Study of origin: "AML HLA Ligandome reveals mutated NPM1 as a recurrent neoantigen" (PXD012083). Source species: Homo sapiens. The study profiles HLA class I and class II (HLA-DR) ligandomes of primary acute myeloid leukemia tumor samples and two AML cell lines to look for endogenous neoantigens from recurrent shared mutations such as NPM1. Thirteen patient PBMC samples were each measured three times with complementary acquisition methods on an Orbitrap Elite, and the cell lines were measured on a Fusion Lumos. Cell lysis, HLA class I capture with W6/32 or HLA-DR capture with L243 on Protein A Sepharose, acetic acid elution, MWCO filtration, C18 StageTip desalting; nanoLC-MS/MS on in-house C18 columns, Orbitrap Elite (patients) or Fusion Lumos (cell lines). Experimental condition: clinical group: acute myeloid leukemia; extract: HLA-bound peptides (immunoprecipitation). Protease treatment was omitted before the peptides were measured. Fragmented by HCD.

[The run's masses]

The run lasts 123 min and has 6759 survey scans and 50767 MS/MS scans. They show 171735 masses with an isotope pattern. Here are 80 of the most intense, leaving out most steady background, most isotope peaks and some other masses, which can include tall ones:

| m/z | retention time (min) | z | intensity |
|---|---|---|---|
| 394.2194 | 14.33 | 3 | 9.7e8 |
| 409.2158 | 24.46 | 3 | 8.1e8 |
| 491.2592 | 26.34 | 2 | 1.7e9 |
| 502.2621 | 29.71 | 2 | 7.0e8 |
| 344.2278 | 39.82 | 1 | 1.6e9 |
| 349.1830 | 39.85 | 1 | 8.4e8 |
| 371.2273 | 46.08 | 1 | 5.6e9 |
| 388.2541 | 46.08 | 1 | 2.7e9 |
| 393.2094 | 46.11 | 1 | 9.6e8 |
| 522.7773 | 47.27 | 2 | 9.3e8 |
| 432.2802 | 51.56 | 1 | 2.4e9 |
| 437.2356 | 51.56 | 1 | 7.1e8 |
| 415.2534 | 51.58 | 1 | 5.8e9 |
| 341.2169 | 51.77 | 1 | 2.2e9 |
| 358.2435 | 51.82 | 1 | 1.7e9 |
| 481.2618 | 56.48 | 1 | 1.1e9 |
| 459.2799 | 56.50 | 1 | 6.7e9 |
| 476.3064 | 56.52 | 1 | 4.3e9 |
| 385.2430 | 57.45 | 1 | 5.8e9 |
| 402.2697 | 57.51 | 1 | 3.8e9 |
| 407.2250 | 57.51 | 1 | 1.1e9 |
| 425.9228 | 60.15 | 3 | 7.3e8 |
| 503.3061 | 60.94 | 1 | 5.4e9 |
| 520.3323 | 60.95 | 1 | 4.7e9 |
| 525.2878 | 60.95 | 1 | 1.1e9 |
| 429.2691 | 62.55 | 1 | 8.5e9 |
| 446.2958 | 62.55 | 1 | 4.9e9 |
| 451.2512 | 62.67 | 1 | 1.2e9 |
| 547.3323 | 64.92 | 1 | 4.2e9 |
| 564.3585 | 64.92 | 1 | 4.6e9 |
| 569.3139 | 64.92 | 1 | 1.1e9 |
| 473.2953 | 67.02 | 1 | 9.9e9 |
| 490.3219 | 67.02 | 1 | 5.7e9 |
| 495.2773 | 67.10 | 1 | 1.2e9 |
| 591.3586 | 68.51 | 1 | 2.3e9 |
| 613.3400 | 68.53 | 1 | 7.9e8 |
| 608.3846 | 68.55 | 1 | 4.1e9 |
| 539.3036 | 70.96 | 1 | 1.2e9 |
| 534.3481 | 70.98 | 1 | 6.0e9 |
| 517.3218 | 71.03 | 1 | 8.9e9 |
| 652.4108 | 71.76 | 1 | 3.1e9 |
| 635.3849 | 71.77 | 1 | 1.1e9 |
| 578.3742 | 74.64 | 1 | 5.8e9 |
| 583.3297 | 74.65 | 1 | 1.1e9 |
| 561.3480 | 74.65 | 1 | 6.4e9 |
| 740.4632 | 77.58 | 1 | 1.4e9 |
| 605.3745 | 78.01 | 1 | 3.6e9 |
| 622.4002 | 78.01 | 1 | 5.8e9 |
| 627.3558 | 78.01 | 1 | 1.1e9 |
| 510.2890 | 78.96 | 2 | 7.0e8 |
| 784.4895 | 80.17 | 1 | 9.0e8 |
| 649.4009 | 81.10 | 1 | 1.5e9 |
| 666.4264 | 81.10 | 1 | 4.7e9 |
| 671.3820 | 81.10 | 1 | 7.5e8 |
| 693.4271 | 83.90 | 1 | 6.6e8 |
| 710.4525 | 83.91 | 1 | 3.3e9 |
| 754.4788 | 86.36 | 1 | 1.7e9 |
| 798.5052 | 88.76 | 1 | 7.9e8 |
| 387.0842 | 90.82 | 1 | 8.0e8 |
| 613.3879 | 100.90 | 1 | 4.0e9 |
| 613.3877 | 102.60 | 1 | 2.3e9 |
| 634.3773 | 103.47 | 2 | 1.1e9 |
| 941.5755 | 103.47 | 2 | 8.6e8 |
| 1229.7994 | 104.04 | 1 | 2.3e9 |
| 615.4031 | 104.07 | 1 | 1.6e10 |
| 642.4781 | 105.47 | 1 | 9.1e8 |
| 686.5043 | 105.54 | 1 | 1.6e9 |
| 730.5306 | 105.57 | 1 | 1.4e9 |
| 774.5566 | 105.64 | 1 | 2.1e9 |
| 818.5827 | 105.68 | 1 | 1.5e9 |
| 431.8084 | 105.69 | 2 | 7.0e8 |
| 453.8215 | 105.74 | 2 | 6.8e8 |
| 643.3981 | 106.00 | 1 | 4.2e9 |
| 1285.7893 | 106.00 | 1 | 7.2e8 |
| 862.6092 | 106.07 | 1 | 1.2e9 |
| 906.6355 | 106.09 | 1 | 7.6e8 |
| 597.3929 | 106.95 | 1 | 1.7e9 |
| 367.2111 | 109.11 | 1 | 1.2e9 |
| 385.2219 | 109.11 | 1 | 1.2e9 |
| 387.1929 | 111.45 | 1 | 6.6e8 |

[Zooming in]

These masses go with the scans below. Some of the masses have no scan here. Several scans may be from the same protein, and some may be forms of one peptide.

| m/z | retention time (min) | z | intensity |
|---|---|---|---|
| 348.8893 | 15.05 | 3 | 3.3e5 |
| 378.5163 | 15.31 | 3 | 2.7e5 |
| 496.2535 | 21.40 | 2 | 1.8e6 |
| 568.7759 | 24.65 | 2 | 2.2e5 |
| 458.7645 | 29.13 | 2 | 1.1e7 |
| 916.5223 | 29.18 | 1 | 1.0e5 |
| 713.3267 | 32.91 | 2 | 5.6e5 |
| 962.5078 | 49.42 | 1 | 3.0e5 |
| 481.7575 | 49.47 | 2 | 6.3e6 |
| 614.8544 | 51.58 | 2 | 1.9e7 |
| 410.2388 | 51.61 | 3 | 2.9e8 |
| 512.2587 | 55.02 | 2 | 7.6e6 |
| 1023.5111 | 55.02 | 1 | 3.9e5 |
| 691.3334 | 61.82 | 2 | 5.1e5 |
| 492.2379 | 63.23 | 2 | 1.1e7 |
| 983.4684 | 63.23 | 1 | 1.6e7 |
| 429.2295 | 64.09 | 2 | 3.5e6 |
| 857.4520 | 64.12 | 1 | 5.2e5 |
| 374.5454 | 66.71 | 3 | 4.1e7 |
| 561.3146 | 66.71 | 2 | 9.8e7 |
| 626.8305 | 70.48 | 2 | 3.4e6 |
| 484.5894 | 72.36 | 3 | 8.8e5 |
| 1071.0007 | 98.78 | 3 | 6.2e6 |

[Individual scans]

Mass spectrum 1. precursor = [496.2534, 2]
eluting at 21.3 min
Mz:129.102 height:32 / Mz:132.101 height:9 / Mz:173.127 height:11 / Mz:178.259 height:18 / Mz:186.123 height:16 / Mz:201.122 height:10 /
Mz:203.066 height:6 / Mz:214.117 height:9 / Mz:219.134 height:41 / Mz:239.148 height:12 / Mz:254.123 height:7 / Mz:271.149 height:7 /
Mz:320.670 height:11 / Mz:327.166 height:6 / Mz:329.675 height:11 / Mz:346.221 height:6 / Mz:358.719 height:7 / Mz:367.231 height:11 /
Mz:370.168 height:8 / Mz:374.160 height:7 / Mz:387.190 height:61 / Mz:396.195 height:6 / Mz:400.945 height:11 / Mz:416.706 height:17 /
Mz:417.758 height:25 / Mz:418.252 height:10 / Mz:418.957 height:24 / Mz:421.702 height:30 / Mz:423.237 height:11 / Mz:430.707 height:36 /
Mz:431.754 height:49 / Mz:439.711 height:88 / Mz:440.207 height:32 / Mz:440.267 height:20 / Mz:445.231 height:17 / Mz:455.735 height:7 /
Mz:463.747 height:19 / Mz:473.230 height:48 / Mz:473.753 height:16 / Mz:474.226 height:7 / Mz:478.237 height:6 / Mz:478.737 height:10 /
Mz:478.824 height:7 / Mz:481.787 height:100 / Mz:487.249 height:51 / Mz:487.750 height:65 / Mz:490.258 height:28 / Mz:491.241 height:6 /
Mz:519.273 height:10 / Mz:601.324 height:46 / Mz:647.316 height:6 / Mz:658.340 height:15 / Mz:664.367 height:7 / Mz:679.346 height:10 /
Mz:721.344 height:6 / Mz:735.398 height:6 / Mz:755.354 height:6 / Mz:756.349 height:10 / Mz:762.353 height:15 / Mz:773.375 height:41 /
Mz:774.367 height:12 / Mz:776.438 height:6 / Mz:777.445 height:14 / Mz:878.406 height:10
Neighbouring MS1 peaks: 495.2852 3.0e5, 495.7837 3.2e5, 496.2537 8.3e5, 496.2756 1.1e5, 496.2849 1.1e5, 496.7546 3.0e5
Candidate: NRCVKGDSL
Match confidence: confident
Peak assignments:
132.101 y1
201.122 y2-H2O
219.134 y2
254.123 b2-NH3
271.149 b2
320.670 b6-H2O^2+
329.675 b6^2+
374.160 b3
387.190 b7^2+
421.702 b8-H2O^2+
430.707 b8^2+
445.231 a4
473.230 b4
487.249 prec-H2O^2+
519.273 y5
601.324 b5
658.340 b6
721.344 y7
755.354 b7-H2O
756.349 b7-NH3
773.375 b7

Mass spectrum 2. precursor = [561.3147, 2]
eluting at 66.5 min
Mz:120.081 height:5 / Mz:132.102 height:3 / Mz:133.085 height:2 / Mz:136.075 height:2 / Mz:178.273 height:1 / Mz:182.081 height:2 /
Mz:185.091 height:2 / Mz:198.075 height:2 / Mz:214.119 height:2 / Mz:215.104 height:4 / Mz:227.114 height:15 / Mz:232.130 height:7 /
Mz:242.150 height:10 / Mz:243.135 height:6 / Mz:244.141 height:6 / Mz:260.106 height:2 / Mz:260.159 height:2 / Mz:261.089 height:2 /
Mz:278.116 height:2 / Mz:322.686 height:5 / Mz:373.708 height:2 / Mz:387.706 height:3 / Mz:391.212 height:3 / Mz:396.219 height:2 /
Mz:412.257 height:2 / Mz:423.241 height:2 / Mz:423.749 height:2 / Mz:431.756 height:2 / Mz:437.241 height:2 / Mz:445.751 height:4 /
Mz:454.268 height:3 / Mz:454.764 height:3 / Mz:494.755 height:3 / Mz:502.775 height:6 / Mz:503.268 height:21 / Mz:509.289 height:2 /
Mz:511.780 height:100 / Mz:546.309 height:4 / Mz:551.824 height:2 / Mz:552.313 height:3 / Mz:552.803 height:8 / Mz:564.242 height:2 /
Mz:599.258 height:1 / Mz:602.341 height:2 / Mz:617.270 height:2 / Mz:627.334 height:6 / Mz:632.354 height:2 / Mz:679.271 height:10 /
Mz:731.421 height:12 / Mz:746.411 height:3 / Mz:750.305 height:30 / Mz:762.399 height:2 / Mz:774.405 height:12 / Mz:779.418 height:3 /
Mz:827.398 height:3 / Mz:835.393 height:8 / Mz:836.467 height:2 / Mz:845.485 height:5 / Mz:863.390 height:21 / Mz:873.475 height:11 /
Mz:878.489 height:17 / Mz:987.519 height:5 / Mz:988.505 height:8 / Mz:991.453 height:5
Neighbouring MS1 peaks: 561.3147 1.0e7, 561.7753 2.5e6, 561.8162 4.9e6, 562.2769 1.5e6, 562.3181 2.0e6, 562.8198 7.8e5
Candidate: SRFPRFVNV
Match confidence: confident
Peak assignments:
120.081 imm. F
214.119 y2-H2O
215.104 y2-NH3
227.114 b2-NH3
232.130 y2
244.141 b2
322.686 b5^2+
387.706 b6-NH3^2+
391.212 b3
396.219 b6^2+
437.241 b7-NH3^2+
445.751 b7^2+
502.775 b8^2+
509.289 y8-NH3^2+
552.313 prec-H2O^2+
552.803 prec-NH3^2+
627.334 b5-NH3
731.421 y6
774.405 b6-NH3
873.475 b7-NH3
878.489 y7
987.519 b8-NH3

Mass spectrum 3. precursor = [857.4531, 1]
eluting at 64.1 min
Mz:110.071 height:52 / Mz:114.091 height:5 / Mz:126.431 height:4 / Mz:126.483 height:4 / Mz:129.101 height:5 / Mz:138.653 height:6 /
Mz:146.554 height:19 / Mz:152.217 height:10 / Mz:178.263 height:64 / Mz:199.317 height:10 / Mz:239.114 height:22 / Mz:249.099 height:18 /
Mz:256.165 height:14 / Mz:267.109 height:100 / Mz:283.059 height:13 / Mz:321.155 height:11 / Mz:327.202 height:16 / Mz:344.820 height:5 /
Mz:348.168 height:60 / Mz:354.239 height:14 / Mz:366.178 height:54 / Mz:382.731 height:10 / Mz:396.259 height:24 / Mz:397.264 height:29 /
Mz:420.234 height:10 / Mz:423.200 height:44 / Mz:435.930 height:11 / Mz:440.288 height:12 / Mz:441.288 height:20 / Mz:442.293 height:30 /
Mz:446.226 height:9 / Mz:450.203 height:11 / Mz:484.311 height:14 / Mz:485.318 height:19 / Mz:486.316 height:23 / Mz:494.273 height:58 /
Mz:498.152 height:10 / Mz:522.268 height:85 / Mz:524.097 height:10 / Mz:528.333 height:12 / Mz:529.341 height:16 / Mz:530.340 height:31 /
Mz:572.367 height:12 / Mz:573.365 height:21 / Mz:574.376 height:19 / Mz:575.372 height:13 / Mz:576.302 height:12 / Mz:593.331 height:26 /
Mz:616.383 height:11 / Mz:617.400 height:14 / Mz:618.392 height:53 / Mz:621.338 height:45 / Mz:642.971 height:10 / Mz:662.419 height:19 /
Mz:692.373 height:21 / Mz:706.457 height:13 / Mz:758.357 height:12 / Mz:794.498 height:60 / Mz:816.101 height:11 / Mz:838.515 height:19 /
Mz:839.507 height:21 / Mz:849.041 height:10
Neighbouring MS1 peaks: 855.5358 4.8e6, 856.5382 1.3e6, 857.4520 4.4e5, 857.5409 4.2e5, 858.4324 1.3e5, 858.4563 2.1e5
Candidate: HEVGVVAF
Match confidence: confident
Peak assignments:
110.071 imm. H
239.114 a2
256.165 VGV internal
267.109 b2
327.202 GVVA internal
366.178 b3
423.200 b4
494.273 a5
522.268 b5
621.338 b6
692.373 b7

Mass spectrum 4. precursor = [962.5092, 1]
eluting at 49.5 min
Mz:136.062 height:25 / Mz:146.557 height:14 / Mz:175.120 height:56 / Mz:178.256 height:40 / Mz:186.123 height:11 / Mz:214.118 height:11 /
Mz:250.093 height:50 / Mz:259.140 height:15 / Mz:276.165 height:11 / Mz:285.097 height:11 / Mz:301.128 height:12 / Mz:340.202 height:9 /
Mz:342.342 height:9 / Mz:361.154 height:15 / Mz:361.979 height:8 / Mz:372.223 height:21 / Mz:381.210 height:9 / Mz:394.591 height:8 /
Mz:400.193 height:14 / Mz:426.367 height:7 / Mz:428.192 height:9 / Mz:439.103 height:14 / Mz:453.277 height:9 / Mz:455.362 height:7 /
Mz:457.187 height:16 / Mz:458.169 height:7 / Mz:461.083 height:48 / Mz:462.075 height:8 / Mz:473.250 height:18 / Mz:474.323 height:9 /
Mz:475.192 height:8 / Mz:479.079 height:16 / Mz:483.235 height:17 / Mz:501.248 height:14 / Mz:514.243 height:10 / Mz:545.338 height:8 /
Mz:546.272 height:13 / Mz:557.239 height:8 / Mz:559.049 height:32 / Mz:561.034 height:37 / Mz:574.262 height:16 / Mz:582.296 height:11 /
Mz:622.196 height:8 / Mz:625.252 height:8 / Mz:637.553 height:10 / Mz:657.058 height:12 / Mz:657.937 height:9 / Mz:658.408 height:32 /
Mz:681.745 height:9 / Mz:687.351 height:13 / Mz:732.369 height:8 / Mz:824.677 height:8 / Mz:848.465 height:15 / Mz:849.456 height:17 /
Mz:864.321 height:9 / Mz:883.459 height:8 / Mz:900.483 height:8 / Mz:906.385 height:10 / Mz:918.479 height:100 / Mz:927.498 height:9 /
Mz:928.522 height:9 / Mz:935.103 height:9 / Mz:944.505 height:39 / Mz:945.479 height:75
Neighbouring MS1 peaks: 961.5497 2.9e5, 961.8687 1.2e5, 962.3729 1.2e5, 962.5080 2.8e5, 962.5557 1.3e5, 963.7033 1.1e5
Candidate: NVCTGVLTR
Match confidence: confident
Peak assignments:
175.120 y1
186.123 a2
214.118 b2
276.165 y2
361.154 VCTG internal
457.187 b5-H2O
458.169 b5-NH3
475.192 b5
545.338 y5
546.272 a6
557.239 b6-NH3
574.262 b6
687.351 b7
732.369 y7-NH3
848.465 y8
944.505 prec-H2O
945.479 prec-NH3

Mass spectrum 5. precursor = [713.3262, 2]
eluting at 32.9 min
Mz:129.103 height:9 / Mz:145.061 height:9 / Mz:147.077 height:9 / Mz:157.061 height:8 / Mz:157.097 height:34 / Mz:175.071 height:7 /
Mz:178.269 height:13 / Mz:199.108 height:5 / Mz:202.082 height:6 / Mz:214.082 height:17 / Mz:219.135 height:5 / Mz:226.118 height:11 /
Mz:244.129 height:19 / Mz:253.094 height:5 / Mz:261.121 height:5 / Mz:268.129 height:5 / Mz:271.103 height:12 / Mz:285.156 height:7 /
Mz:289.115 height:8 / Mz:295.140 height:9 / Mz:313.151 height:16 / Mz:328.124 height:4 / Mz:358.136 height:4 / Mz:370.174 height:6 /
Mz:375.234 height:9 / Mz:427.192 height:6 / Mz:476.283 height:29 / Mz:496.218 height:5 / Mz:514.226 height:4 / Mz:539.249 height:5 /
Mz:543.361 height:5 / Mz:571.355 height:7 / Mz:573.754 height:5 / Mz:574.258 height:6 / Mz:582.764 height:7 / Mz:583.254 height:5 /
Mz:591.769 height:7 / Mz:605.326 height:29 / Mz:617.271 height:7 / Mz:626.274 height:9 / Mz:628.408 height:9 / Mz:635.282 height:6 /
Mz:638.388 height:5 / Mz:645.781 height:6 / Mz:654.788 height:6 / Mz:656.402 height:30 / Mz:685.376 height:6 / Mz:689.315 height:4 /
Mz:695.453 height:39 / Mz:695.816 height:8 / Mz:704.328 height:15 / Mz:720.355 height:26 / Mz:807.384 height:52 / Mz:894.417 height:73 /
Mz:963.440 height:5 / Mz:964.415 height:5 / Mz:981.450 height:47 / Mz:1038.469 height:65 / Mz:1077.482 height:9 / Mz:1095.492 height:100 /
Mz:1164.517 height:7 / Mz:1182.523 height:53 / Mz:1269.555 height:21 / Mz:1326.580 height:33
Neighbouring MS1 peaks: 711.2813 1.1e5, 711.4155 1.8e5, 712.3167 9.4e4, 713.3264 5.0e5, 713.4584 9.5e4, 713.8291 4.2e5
Candidate: VGSSGGSSSDETRSL
Match confidence: confident
Peak assignments:
129.103 a2
145.061 GS internal
147.077 SS-CO internal
157.061 SS-H2O internal
157.097 b2
175.071 SS internal
202.082 SGG internal
219.135 y2
226.118 b3-H2O
244.129 b3
289.115 GSSG internal
313.151 b4-H2O
370.174 b5-H2O
375.234 y3
427.192 b6-H2O
476.283 y4
514.226 b7-H2O
539.249 y11-H2O^2+
582.764 y12-H2O^2+
583.254 y12-NH3^2+
591.769 y12^2+
605.326 y5
626.274 y13-H2O^2+
635.282 y13^2+
654.788 y14-H2O^2+
704.328 prec-H2O^2+
720.355 y6
807.384 y7
894.417 y8
963.440 y9-H2O
964.415 y9-NH3
981.450 y9
1038.469 y10
1077.482 y11-H2O
1095.492 y11
1164.517 y12-H2O
1182.523 y12
1269.555 y13
1326.580 y14

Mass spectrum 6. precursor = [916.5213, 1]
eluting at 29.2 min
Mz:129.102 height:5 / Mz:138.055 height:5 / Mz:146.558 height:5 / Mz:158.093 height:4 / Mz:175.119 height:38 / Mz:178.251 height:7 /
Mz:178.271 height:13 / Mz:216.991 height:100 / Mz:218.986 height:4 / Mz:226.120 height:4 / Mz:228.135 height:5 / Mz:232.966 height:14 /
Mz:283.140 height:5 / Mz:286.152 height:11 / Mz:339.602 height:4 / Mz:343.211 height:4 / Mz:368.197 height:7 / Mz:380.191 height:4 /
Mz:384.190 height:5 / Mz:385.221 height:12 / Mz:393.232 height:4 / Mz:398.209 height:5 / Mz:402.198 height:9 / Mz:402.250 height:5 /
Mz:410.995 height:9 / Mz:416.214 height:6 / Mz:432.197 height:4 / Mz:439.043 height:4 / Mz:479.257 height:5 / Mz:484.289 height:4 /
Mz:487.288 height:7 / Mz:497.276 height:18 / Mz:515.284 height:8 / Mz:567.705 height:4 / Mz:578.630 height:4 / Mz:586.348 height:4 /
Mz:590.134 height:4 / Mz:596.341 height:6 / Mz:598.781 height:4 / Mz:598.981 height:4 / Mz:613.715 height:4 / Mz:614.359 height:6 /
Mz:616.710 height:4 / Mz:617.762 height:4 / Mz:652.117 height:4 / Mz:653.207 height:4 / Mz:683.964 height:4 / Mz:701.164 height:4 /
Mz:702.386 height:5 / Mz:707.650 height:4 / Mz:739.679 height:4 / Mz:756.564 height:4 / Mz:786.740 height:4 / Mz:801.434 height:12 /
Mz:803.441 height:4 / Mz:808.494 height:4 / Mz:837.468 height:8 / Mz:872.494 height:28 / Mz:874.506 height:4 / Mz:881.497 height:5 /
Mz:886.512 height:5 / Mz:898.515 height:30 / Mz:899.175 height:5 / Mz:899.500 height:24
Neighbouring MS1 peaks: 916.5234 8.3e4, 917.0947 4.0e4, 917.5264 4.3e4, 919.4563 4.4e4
Candidate: LTGGSVVQR
Match confidence: confident
Peak assignments:
175.119 y1
398.209 b5-H2O
402.250 y3
416.214 b5
484.289 y4-NH3
487.288 a6
497.276 b6-H2O
515.284 b6
596.341 b7-H2O
614.359 b7
702.386 y7
803.441 y8
898.515 prec-H2O
899.500 prec-NH3

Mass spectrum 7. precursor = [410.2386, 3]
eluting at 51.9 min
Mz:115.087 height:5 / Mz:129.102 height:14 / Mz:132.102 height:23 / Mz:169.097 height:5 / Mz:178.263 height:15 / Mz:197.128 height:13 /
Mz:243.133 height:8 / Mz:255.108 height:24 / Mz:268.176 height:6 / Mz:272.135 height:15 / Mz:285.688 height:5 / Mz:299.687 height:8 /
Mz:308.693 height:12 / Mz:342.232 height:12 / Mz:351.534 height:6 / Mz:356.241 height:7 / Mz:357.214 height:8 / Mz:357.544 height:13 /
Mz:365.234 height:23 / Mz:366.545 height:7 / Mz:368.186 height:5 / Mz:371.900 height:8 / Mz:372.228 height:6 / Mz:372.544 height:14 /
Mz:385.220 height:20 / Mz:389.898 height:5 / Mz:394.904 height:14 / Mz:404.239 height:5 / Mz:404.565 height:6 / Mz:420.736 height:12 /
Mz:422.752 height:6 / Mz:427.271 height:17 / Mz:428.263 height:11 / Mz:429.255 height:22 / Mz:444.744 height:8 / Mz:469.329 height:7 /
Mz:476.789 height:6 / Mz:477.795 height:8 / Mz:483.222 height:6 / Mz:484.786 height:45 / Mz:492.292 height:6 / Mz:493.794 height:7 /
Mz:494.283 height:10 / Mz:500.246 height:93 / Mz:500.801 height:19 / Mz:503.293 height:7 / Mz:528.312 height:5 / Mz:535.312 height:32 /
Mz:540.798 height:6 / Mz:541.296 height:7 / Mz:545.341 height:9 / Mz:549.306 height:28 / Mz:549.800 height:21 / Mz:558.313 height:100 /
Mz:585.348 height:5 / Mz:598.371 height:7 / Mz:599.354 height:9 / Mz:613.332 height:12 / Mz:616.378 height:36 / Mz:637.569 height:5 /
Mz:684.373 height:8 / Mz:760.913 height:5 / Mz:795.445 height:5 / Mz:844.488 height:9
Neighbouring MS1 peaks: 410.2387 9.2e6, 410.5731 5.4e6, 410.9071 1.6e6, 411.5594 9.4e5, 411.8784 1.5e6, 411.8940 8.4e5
Candidate: DRLDLARKEL
Match confidence: confident
Peak assignments:
132.102 y1
243.133 y2-H2O
255.108 b2-NH3
272.135 b2
299.687 y5-H2O^2+
308.693 y5^2+
356.241 ARK internal
365.234 y6^2+
385.220 b3
404.239 prec-H2O^3+
404.565 prec-NH3^3+
420.736 b7^2+
422.752 y7^2+
483.222 b4-NH3
484.786 b8^2+
500.246 b4
528.312 y4-NH3
540.798 b9-NH3^2+
541.296 b9-NH3^2+ 13C
545.341 y4
549.306 b9^2+
598.371 y5-H2O
599.354 y5-NH3
613.332 b5
616.378 y5
684.373 b6
844.488 y7

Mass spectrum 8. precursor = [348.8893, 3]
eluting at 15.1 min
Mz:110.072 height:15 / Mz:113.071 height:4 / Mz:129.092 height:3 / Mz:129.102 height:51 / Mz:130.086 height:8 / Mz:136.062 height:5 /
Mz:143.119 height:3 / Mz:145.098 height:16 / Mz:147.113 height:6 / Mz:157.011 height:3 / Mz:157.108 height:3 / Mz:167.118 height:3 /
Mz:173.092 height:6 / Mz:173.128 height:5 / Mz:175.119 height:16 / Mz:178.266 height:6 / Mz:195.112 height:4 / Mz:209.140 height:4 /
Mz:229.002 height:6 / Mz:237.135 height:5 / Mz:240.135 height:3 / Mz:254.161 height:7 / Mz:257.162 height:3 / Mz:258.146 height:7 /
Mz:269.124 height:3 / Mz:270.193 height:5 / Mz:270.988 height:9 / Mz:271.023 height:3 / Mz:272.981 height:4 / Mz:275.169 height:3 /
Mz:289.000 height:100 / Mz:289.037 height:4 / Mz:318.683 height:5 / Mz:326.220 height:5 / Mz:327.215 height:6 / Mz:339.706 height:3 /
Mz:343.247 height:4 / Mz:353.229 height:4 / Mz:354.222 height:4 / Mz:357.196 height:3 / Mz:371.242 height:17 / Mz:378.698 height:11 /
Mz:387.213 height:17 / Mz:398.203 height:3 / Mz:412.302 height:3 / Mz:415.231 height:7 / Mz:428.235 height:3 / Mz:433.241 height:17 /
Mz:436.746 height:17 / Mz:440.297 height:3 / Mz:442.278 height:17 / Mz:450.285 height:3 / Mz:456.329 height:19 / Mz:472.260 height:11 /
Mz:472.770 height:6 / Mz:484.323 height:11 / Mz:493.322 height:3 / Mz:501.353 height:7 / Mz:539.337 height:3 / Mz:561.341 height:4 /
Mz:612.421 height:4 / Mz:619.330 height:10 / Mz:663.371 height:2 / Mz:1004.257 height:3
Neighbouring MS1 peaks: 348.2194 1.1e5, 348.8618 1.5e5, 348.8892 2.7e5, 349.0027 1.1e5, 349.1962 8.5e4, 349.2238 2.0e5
Candidate: RLTLKGTQK
Match confidence: confident
Peak assignments:
129.102 y1-H2O
130.086 y1-NH3
147.113 y1
257.162 y2-H2O
258.146 y2-NH3
270.193 b2
275.169 y2
326.220 b6-H2O^2+
343.247 a3
353.229 b3-H2O
371.242 b3
415.231 y4-H2O
433.241 y4
456.329 a4
484.323 b4
561.341 y5
612.421 b5

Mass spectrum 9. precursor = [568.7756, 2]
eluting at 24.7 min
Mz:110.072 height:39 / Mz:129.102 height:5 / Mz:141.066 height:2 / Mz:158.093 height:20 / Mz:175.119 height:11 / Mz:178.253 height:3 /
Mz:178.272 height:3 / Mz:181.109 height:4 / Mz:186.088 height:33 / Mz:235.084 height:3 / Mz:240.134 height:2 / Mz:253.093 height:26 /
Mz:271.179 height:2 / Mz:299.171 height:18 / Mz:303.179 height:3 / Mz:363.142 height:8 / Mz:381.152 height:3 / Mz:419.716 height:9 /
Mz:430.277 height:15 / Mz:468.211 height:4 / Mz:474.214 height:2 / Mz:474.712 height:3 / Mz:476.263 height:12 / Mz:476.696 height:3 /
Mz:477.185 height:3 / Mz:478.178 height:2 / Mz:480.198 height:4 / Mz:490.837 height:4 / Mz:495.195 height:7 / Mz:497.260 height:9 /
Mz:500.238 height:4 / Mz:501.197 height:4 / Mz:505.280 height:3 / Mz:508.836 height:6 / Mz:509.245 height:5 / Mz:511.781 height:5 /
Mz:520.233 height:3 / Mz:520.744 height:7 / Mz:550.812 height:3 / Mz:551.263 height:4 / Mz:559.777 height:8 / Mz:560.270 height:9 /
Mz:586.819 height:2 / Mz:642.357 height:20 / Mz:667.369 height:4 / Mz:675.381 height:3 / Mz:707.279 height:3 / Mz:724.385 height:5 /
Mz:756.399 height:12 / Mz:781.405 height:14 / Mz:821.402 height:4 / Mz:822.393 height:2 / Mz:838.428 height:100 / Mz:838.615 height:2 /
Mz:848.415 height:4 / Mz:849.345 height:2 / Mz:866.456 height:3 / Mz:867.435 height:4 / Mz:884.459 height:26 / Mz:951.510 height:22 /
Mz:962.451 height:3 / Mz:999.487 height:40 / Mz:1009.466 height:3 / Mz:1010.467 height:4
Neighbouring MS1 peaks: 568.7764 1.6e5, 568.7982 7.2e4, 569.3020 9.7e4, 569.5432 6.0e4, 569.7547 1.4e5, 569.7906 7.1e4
Candidate: HDQNPDAALR
Match confidence: confident
Peak assignments:
110.072 imm. H
158.093 y1-NH3
175.119 y1
235.084 b2-H2O
253.093 b2
271.179 y2-NH3
363.142 b3-H2O
381.152 b3
430.277 y4
477.185 b4-H2O
495.195 b4
559.777 prec-H2O^2+
642.357 y6
707.279 b6
756.399 y7
849.345 b8
866.456 y8-H2O
867.435 y8-NH3
884.459 y8
999.487 y9

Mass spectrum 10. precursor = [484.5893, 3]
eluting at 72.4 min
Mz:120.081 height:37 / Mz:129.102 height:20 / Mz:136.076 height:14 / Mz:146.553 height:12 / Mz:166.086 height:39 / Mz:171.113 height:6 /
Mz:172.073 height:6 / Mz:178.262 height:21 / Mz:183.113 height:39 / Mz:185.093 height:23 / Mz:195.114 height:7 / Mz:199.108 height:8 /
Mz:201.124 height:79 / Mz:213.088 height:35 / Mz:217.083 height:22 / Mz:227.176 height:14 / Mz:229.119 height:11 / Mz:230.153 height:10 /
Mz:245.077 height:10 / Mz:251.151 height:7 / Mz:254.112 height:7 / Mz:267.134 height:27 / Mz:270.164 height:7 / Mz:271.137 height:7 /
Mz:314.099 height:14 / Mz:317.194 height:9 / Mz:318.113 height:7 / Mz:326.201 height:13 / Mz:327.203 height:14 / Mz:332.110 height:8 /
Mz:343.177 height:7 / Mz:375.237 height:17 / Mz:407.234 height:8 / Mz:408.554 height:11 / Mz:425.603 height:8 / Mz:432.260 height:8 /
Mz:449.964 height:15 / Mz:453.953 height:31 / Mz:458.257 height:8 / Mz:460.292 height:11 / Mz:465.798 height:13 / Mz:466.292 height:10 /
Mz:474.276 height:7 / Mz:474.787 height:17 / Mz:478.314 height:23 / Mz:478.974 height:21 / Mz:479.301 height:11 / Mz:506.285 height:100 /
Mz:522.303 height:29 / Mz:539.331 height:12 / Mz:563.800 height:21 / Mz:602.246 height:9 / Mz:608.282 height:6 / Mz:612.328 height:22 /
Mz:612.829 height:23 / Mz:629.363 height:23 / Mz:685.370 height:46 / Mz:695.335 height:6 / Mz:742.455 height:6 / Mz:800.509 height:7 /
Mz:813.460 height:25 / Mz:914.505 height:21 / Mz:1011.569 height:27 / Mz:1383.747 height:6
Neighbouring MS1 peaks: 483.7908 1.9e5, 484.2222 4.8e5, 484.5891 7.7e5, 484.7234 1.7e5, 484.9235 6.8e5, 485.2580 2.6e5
Candidate: EVPDPTKYFVTR
Match confidence: confident
Peak assignments:
120.081 imm. F
136.076 imm. Y
201.124 a2
229.119 b2
327.203 PTK internal
375.237 y3
407.234 y6^2+
408.554 y10^3+
506.285 y8^2+
522.303 y4
563.800 y9^2+
612.328 y10^2+
612.829 y10^2+ 13C
685.370 y5
813.460 y6
914.505 y7
1011.569 y8

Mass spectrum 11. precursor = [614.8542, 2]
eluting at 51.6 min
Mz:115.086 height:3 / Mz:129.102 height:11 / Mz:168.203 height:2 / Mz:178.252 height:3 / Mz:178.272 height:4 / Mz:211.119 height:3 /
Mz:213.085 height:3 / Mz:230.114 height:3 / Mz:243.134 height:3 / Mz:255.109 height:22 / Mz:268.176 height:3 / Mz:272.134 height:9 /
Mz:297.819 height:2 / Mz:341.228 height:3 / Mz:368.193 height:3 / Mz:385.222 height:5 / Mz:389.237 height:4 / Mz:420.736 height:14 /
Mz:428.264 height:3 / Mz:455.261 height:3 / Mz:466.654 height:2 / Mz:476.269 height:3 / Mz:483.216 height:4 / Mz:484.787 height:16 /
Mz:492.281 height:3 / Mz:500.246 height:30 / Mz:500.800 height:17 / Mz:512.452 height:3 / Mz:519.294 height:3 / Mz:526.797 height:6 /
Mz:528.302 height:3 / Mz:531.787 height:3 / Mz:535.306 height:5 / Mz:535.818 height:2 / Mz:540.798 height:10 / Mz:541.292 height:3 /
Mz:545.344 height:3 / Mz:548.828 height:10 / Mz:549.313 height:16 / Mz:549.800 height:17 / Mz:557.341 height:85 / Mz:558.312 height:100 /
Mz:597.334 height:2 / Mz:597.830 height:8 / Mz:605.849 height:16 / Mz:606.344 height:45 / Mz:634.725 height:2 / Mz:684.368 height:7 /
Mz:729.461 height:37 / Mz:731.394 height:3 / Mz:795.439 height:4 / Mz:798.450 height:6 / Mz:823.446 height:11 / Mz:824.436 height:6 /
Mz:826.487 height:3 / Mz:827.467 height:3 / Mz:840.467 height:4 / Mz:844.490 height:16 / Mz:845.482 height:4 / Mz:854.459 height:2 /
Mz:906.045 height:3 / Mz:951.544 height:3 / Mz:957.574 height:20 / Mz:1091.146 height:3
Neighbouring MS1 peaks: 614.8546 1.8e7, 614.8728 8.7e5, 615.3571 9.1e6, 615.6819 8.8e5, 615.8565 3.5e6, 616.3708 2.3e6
The same neutral mass as scan 7, in a different charge state and at about the same time. The peaks in common include that scan's b3, b4, b6, b7^2+, b8^2+, b9^2+, y4 and y7.
Candidate: DRLDLARKEL
Match confidence: confident
Peak assignments:
243.134 y2-H2O
255.109 b2-NH3
272.134 b2
341.228 LAR internal
368.193 b3-NH3
385.222 b3
389.237 y3
420.736 b7^2+
476.269 b8-NH3^2+
483.216 b4-NH3
484.787 b8^2+
500.246 b4
540.798 b9-NH3^2+
545.344 y4
548.828 y9-NH3^2+
549.313 b9^2+
557.341 y9^2+
605.849 prec-H2O^2+
606.344 prec-NH3^2+
684.368 b6
729.461 y6
823.446 b7-NH3
826.487 y7-H2O
827.467 y7-NH3
840.467 b7
844.490 y7
951.544 b8-NH3
957.574 y8

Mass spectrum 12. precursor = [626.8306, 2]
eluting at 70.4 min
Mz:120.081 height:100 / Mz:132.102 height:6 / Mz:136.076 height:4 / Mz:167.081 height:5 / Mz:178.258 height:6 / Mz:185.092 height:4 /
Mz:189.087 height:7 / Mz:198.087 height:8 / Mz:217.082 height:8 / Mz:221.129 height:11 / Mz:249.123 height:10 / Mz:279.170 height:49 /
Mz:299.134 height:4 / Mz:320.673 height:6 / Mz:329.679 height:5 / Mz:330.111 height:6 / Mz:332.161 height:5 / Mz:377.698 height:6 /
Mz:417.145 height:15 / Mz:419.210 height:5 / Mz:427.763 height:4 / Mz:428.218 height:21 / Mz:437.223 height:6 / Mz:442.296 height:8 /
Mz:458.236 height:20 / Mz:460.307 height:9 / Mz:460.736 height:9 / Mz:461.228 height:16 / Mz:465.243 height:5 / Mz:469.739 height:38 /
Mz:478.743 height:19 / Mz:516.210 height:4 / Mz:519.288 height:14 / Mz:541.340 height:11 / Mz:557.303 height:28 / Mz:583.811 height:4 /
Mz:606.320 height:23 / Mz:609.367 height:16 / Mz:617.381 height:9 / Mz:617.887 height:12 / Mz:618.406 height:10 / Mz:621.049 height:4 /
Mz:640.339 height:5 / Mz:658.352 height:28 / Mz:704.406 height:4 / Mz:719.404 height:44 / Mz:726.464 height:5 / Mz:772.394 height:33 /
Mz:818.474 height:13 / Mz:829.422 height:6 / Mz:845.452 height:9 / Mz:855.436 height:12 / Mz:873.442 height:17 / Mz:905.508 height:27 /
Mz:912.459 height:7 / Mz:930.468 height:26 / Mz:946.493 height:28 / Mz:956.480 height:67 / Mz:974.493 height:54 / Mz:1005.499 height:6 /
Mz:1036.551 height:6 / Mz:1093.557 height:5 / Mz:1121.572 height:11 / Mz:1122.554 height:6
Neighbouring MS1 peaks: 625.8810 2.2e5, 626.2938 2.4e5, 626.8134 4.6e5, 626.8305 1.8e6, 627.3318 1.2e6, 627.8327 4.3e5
Candidate: RSVDVTNTTFL
Match confidence: confident
Peak assignments:
120.081 imm. F
132.102 y1
221.129 TF-CO internal
249.123 TF internal
279.170 y2
320.673 b6-H2O^2+
329.679 b6^2+
377.698 b7-H2O^2+
428.218 b8-H2O^2+
437.223 b8^2+
458.236 b4
478.743 b9-H2O^2+
557.303 b5
640.339 b6-H2O
658.352 b6
772.394 b7
845.452 a8
855.436 b8-H2O
873.442 b8
946.493 a9
956.480 b9-H2O
974.493 b9

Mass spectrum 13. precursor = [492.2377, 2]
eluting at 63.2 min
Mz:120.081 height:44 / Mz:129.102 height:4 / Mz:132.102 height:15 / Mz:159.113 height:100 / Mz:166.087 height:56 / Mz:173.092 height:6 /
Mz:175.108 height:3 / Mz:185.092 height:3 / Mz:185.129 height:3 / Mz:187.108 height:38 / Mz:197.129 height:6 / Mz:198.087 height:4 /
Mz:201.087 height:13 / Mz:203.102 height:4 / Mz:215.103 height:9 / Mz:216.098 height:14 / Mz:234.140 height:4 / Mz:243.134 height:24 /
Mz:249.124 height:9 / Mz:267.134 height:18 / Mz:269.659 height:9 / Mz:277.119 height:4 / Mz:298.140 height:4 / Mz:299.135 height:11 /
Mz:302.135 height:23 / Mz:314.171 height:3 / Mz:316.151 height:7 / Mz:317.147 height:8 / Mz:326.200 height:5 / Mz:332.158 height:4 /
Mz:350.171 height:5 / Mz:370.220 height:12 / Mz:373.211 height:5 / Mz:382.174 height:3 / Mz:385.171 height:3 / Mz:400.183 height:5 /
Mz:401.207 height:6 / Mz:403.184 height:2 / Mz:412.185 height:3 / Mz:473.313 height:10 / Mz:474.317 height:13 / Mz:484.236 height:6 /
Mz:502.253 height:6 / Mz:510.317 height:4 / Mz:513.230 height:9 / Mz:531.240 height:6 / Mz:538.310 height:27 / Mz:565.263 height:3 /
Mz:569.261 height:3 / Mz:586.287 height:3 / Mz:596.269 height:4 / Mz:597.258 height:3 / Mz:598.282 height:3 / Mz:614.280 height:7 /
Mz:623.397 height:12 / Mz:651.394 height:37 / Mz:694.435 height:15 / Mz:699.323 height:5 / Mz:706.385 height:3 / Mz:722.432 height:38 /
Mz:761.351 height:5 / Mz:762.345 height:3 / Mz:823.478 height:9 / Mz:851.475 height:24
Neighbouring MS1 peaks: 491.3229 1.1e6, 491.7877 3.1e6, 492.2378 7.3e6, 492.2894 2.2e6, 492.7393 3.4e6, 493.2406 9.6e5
Candidate: SVDVTNTTF
Match confidence: confident
Peak assignments:
120.081 imm. F
159.113 a2
166.087 y1
175.108 TT-CO internal
185.092 TT-H2O internal
187.108 b2
198.087 TN-H2O internal
203.102 TT internal
215.103 VD internal
216.098 TN internal
249.124 y2-H2O
267.134 y2
298.140 DVT-H2O internal
299.135 TNT-H2O internal
302.135 b3
314.171 VDV internal
316.151 DVT internal
317.147 TNT internal
350.171 y3-H2O
373.211 a4
401.207 b4
484.236 b5-H2O
502.253 b5
565.263 y5-H2O
598.282 b6-H2O

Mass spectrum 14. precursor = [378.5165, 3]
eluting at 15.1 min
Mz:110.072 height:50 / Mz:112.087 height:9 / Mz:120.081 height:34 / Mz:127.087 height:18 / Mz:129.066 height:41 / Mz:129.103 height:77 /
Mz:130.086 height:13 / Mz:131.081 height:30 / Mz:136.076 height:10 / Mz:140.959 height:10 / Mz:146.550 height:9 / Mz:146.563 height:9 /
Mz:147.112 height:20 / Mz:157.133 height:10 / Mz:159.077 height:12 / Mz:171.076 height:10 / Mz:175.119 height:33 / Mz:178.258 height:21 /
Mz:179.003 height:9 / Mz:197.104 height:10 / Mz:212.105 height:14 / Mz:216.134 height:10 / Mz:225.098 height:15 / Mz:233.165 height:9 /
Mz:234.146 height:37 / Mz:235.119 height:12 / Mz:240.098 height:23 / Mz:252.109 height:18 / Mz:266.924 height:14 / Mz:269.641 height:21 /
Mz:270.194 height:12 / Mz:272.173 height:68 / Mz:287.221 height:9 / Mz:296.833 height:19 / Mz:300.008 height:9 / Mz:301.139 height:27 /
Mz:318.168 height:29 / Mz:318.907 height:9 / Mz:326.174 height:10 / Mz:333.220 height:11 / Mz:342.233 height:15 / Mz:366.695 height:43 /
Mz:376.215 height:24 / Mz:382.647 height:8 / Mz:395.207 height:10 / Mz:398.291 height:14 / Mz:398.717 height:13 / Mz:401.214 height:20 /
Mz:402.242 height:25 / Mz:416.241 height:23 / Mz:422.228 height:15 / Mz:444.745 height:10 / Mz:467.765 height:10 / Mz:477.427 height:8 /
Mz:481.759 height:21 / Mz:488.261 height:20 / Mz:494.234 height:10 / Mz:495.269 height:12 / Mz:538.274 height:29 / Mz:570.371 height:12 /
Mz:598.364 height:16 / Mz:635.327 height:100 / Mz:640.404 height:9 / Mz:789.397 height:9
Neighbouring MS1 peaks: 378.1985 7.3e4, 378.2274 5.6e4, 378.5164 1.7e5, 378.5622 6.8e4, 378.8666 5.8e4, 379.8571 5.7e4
Candidate: EQSGPPHEPR
Match confidence: confident
Peak assignments:
110.072 imm. H
112.087 imm. R-NH3
175.119 y1
240.098 b2-H2O
269.641 y4^2+
272.173 y2
318.168 y5^2+
366.695 y6^2+
395.207 y7^2+
401.214 y3
494.234 y9-NH3^2+
538.274 y4
635.327 y5
789.397 y7

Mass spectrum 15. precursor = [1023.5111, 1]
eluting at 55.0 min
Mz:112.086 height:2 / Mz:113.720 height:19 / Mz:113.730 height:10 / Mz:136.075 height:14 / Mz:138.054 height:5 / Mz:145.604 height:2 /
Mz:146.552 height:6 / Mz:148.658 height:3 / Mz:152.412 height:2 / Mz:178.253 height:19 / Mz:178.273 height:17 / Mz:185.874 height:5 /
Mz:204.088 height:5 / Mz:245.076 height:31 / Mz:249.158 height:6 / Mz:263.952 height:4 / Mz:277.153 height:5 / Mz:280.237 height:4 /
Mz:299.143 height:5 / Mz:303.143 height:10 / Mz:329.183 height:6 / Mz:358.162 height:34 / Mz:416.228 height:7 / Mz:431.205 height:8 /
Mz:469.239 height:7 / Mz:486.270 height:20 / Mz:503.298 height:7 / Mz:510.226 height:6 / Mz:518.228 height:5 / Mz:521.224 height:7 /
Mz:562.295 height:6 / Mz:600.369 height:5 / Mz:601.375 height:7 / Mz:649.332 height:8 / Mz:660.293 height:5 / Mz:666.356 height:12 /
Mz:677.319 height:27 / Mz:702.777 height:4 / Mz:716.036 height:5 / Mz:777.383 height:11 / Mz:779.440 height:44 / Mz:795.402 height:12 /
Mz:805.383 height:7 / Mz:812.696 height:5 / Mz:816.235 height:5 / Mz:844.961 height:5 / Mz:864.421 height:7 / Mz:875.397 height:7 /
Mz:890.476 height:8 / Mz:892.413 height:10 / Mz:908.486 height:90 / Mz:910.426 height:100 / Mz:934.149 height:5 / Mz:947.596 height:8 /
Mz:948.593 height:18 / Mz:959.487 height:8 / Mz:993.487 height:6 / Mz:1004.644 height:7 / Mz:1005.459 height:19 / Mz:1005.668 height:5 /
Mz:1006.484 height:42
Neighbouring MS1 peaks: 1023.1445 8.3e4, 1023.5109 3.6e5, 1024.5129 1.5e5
Candidate: DELYRQSL
Match confidence: confident
Peak assignments:
112.086 imm. R-NH3
136.075 imm. Y
245.076 b2
249.158 LY-CO internal
277.153 LY internal
329.183 y3-H2O
358.162 b3
486.270 y4-NH3
503.298 y4
521.224 b4
562.295 ELYR internal
649.332 y5-NH3
660.293 b5-NH3
666.356 y5
677.319 b5
777.383 a6
779.440 y6
805.383 b6
864.421 a7
875.397 b7-NH3
890.476 y7-H2O
892.413 b7
908.486 y7
1006.484 prec-NH3

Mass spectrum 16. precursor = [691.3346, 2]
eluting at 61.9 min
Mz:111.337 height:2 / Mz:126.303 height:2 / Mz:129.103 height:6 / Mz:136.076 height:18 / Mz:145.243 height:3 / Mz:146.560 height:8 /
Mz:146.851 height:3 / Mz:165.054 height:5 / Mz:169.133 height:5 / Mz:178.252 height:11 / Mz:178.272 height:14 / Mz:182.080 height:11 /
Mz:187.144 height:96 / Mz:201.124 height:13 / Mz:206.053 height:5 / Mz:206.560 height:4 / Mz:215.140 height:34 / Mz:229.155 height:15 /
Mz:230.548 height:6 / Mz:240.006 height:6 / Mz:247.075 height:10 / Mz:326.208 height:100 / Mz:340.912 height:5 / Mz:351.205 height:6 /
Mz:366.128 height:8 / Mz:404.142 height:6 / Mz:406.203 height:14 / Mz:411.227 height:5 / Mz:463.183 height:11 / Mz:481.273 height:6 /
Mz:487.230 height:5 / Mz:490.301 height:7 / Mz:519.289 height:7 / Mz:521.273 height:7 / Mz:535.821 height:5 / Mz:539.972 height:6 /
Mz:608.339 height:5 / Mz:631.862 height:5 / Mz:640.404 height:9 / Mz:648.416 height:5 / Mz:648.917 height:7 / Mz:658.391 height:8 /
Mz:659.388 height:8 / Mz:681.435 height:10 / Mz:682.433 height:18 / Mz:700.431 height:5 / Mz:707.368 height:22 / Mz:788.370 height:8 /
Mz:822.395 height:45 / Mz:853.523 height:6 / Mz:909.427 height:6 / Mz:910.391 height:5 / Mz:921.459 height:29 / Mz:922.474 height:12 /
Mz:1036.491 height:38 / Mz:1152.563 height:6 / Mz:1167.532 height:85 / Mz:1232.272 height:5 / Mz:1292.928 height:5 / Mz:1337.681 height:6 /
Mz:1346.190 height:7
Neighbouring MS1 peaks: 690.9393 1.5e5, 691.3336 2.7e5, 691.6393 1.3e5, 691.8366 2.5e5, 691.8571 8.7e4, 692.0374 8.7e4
Candidate: TIMDVDSTISSGR
Match confidence: confident
Peak assignments:
187.144 a2
201.124 IS internal
215.140 b2
247.075 MD internal
406.203 y4
519.289 y5
707.368 y7
822.395 y8
921.459 y9
1036.491 y10
1167.532 y11

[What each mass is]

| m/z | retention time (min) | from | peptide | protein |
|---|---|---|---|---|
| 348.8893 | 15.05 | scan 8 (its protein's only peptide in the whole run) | RLTLKGTQK | GOSR2 (rests on one peptide) |
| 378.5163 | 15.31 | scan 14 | EQSGPPHEPR | ADAR |
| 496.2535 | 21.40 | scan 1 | NRCVKGDSL | ADAR |
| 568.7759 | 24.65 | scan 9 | HDQNPDAALR | COPE |
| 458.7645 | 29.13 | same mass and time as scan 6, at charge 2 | LTGGSVVQR | SEL1L |
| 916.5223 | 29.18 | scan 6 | LTGGSVVQR | SEL1L |
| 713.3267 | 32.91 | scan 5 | VGSSGGSSSDETRSL | AEBP2 |
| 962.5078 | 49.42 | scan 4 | NVCTGVLTR | AZU1 |
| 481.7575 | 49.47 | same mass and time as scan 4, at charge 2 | NVCTGVLTR | AZU1 |
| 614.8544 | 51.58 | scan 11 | DRLDLARKEL | COPE |
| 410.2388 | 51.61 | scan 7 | DRLDLARKEL | COPE |
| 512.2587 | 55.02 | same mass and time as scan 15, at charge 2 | DELYRQSL | MCL1 |
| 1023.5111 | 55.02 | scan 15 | DELYRQSL | MCL1 |
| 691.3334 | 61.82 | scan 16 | TIMDVDSTISSGR | AEBP2 |
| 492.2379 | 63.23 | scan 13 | SVDVTNTTF | COPE |
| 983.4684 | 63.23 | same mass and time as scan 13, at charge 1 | SVDVTNTTF | COPE |
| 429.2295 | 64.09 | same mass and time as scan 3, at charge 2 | HEVGVVAF | CDC16 |
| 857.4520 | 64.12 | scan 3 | HEVGVVAF | CDC16 |
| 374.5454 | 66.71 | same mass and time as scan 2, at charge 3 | SRFPRFVNV | AZU1 |
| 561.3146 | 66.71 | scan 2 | SRFPRFVNV | AZU1 |
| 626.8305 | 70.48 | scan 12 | RSVDVTNTTFL | COPE |
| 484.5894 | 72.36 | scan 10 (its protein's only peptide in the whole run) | EVPDPTKYFVTR | KDM1B (rests on one peptide) |
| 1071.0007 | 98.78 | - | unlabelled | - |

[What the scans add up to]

- Scans 1 and 14: 2 peptides of Double-stranded RNA-specific adenosine deaminase (ADAR, P55265). These scans cover residues 525-534 and 891-899 of its 1226 residues.
- Scans 2 and 4: 2 peptides of Azurocidin (AZU1, P20160). These scans cover residues 164-172 and 184-192 of its 251 residues.
- Scans 5 and 16: 2 peptides of Zinc finger protein AEBP2 (AEBP2, Q6ZN18). These scans cover residues 126-140 and 228-240 of its 517 residues.
- Scans 7, 9, 11, 12 and 13: 4 peptides of Coatomer subunit epsilon (COPE, O14579). These scans cover residues 110-120, 129-138 and 160-169 of its 308 residues.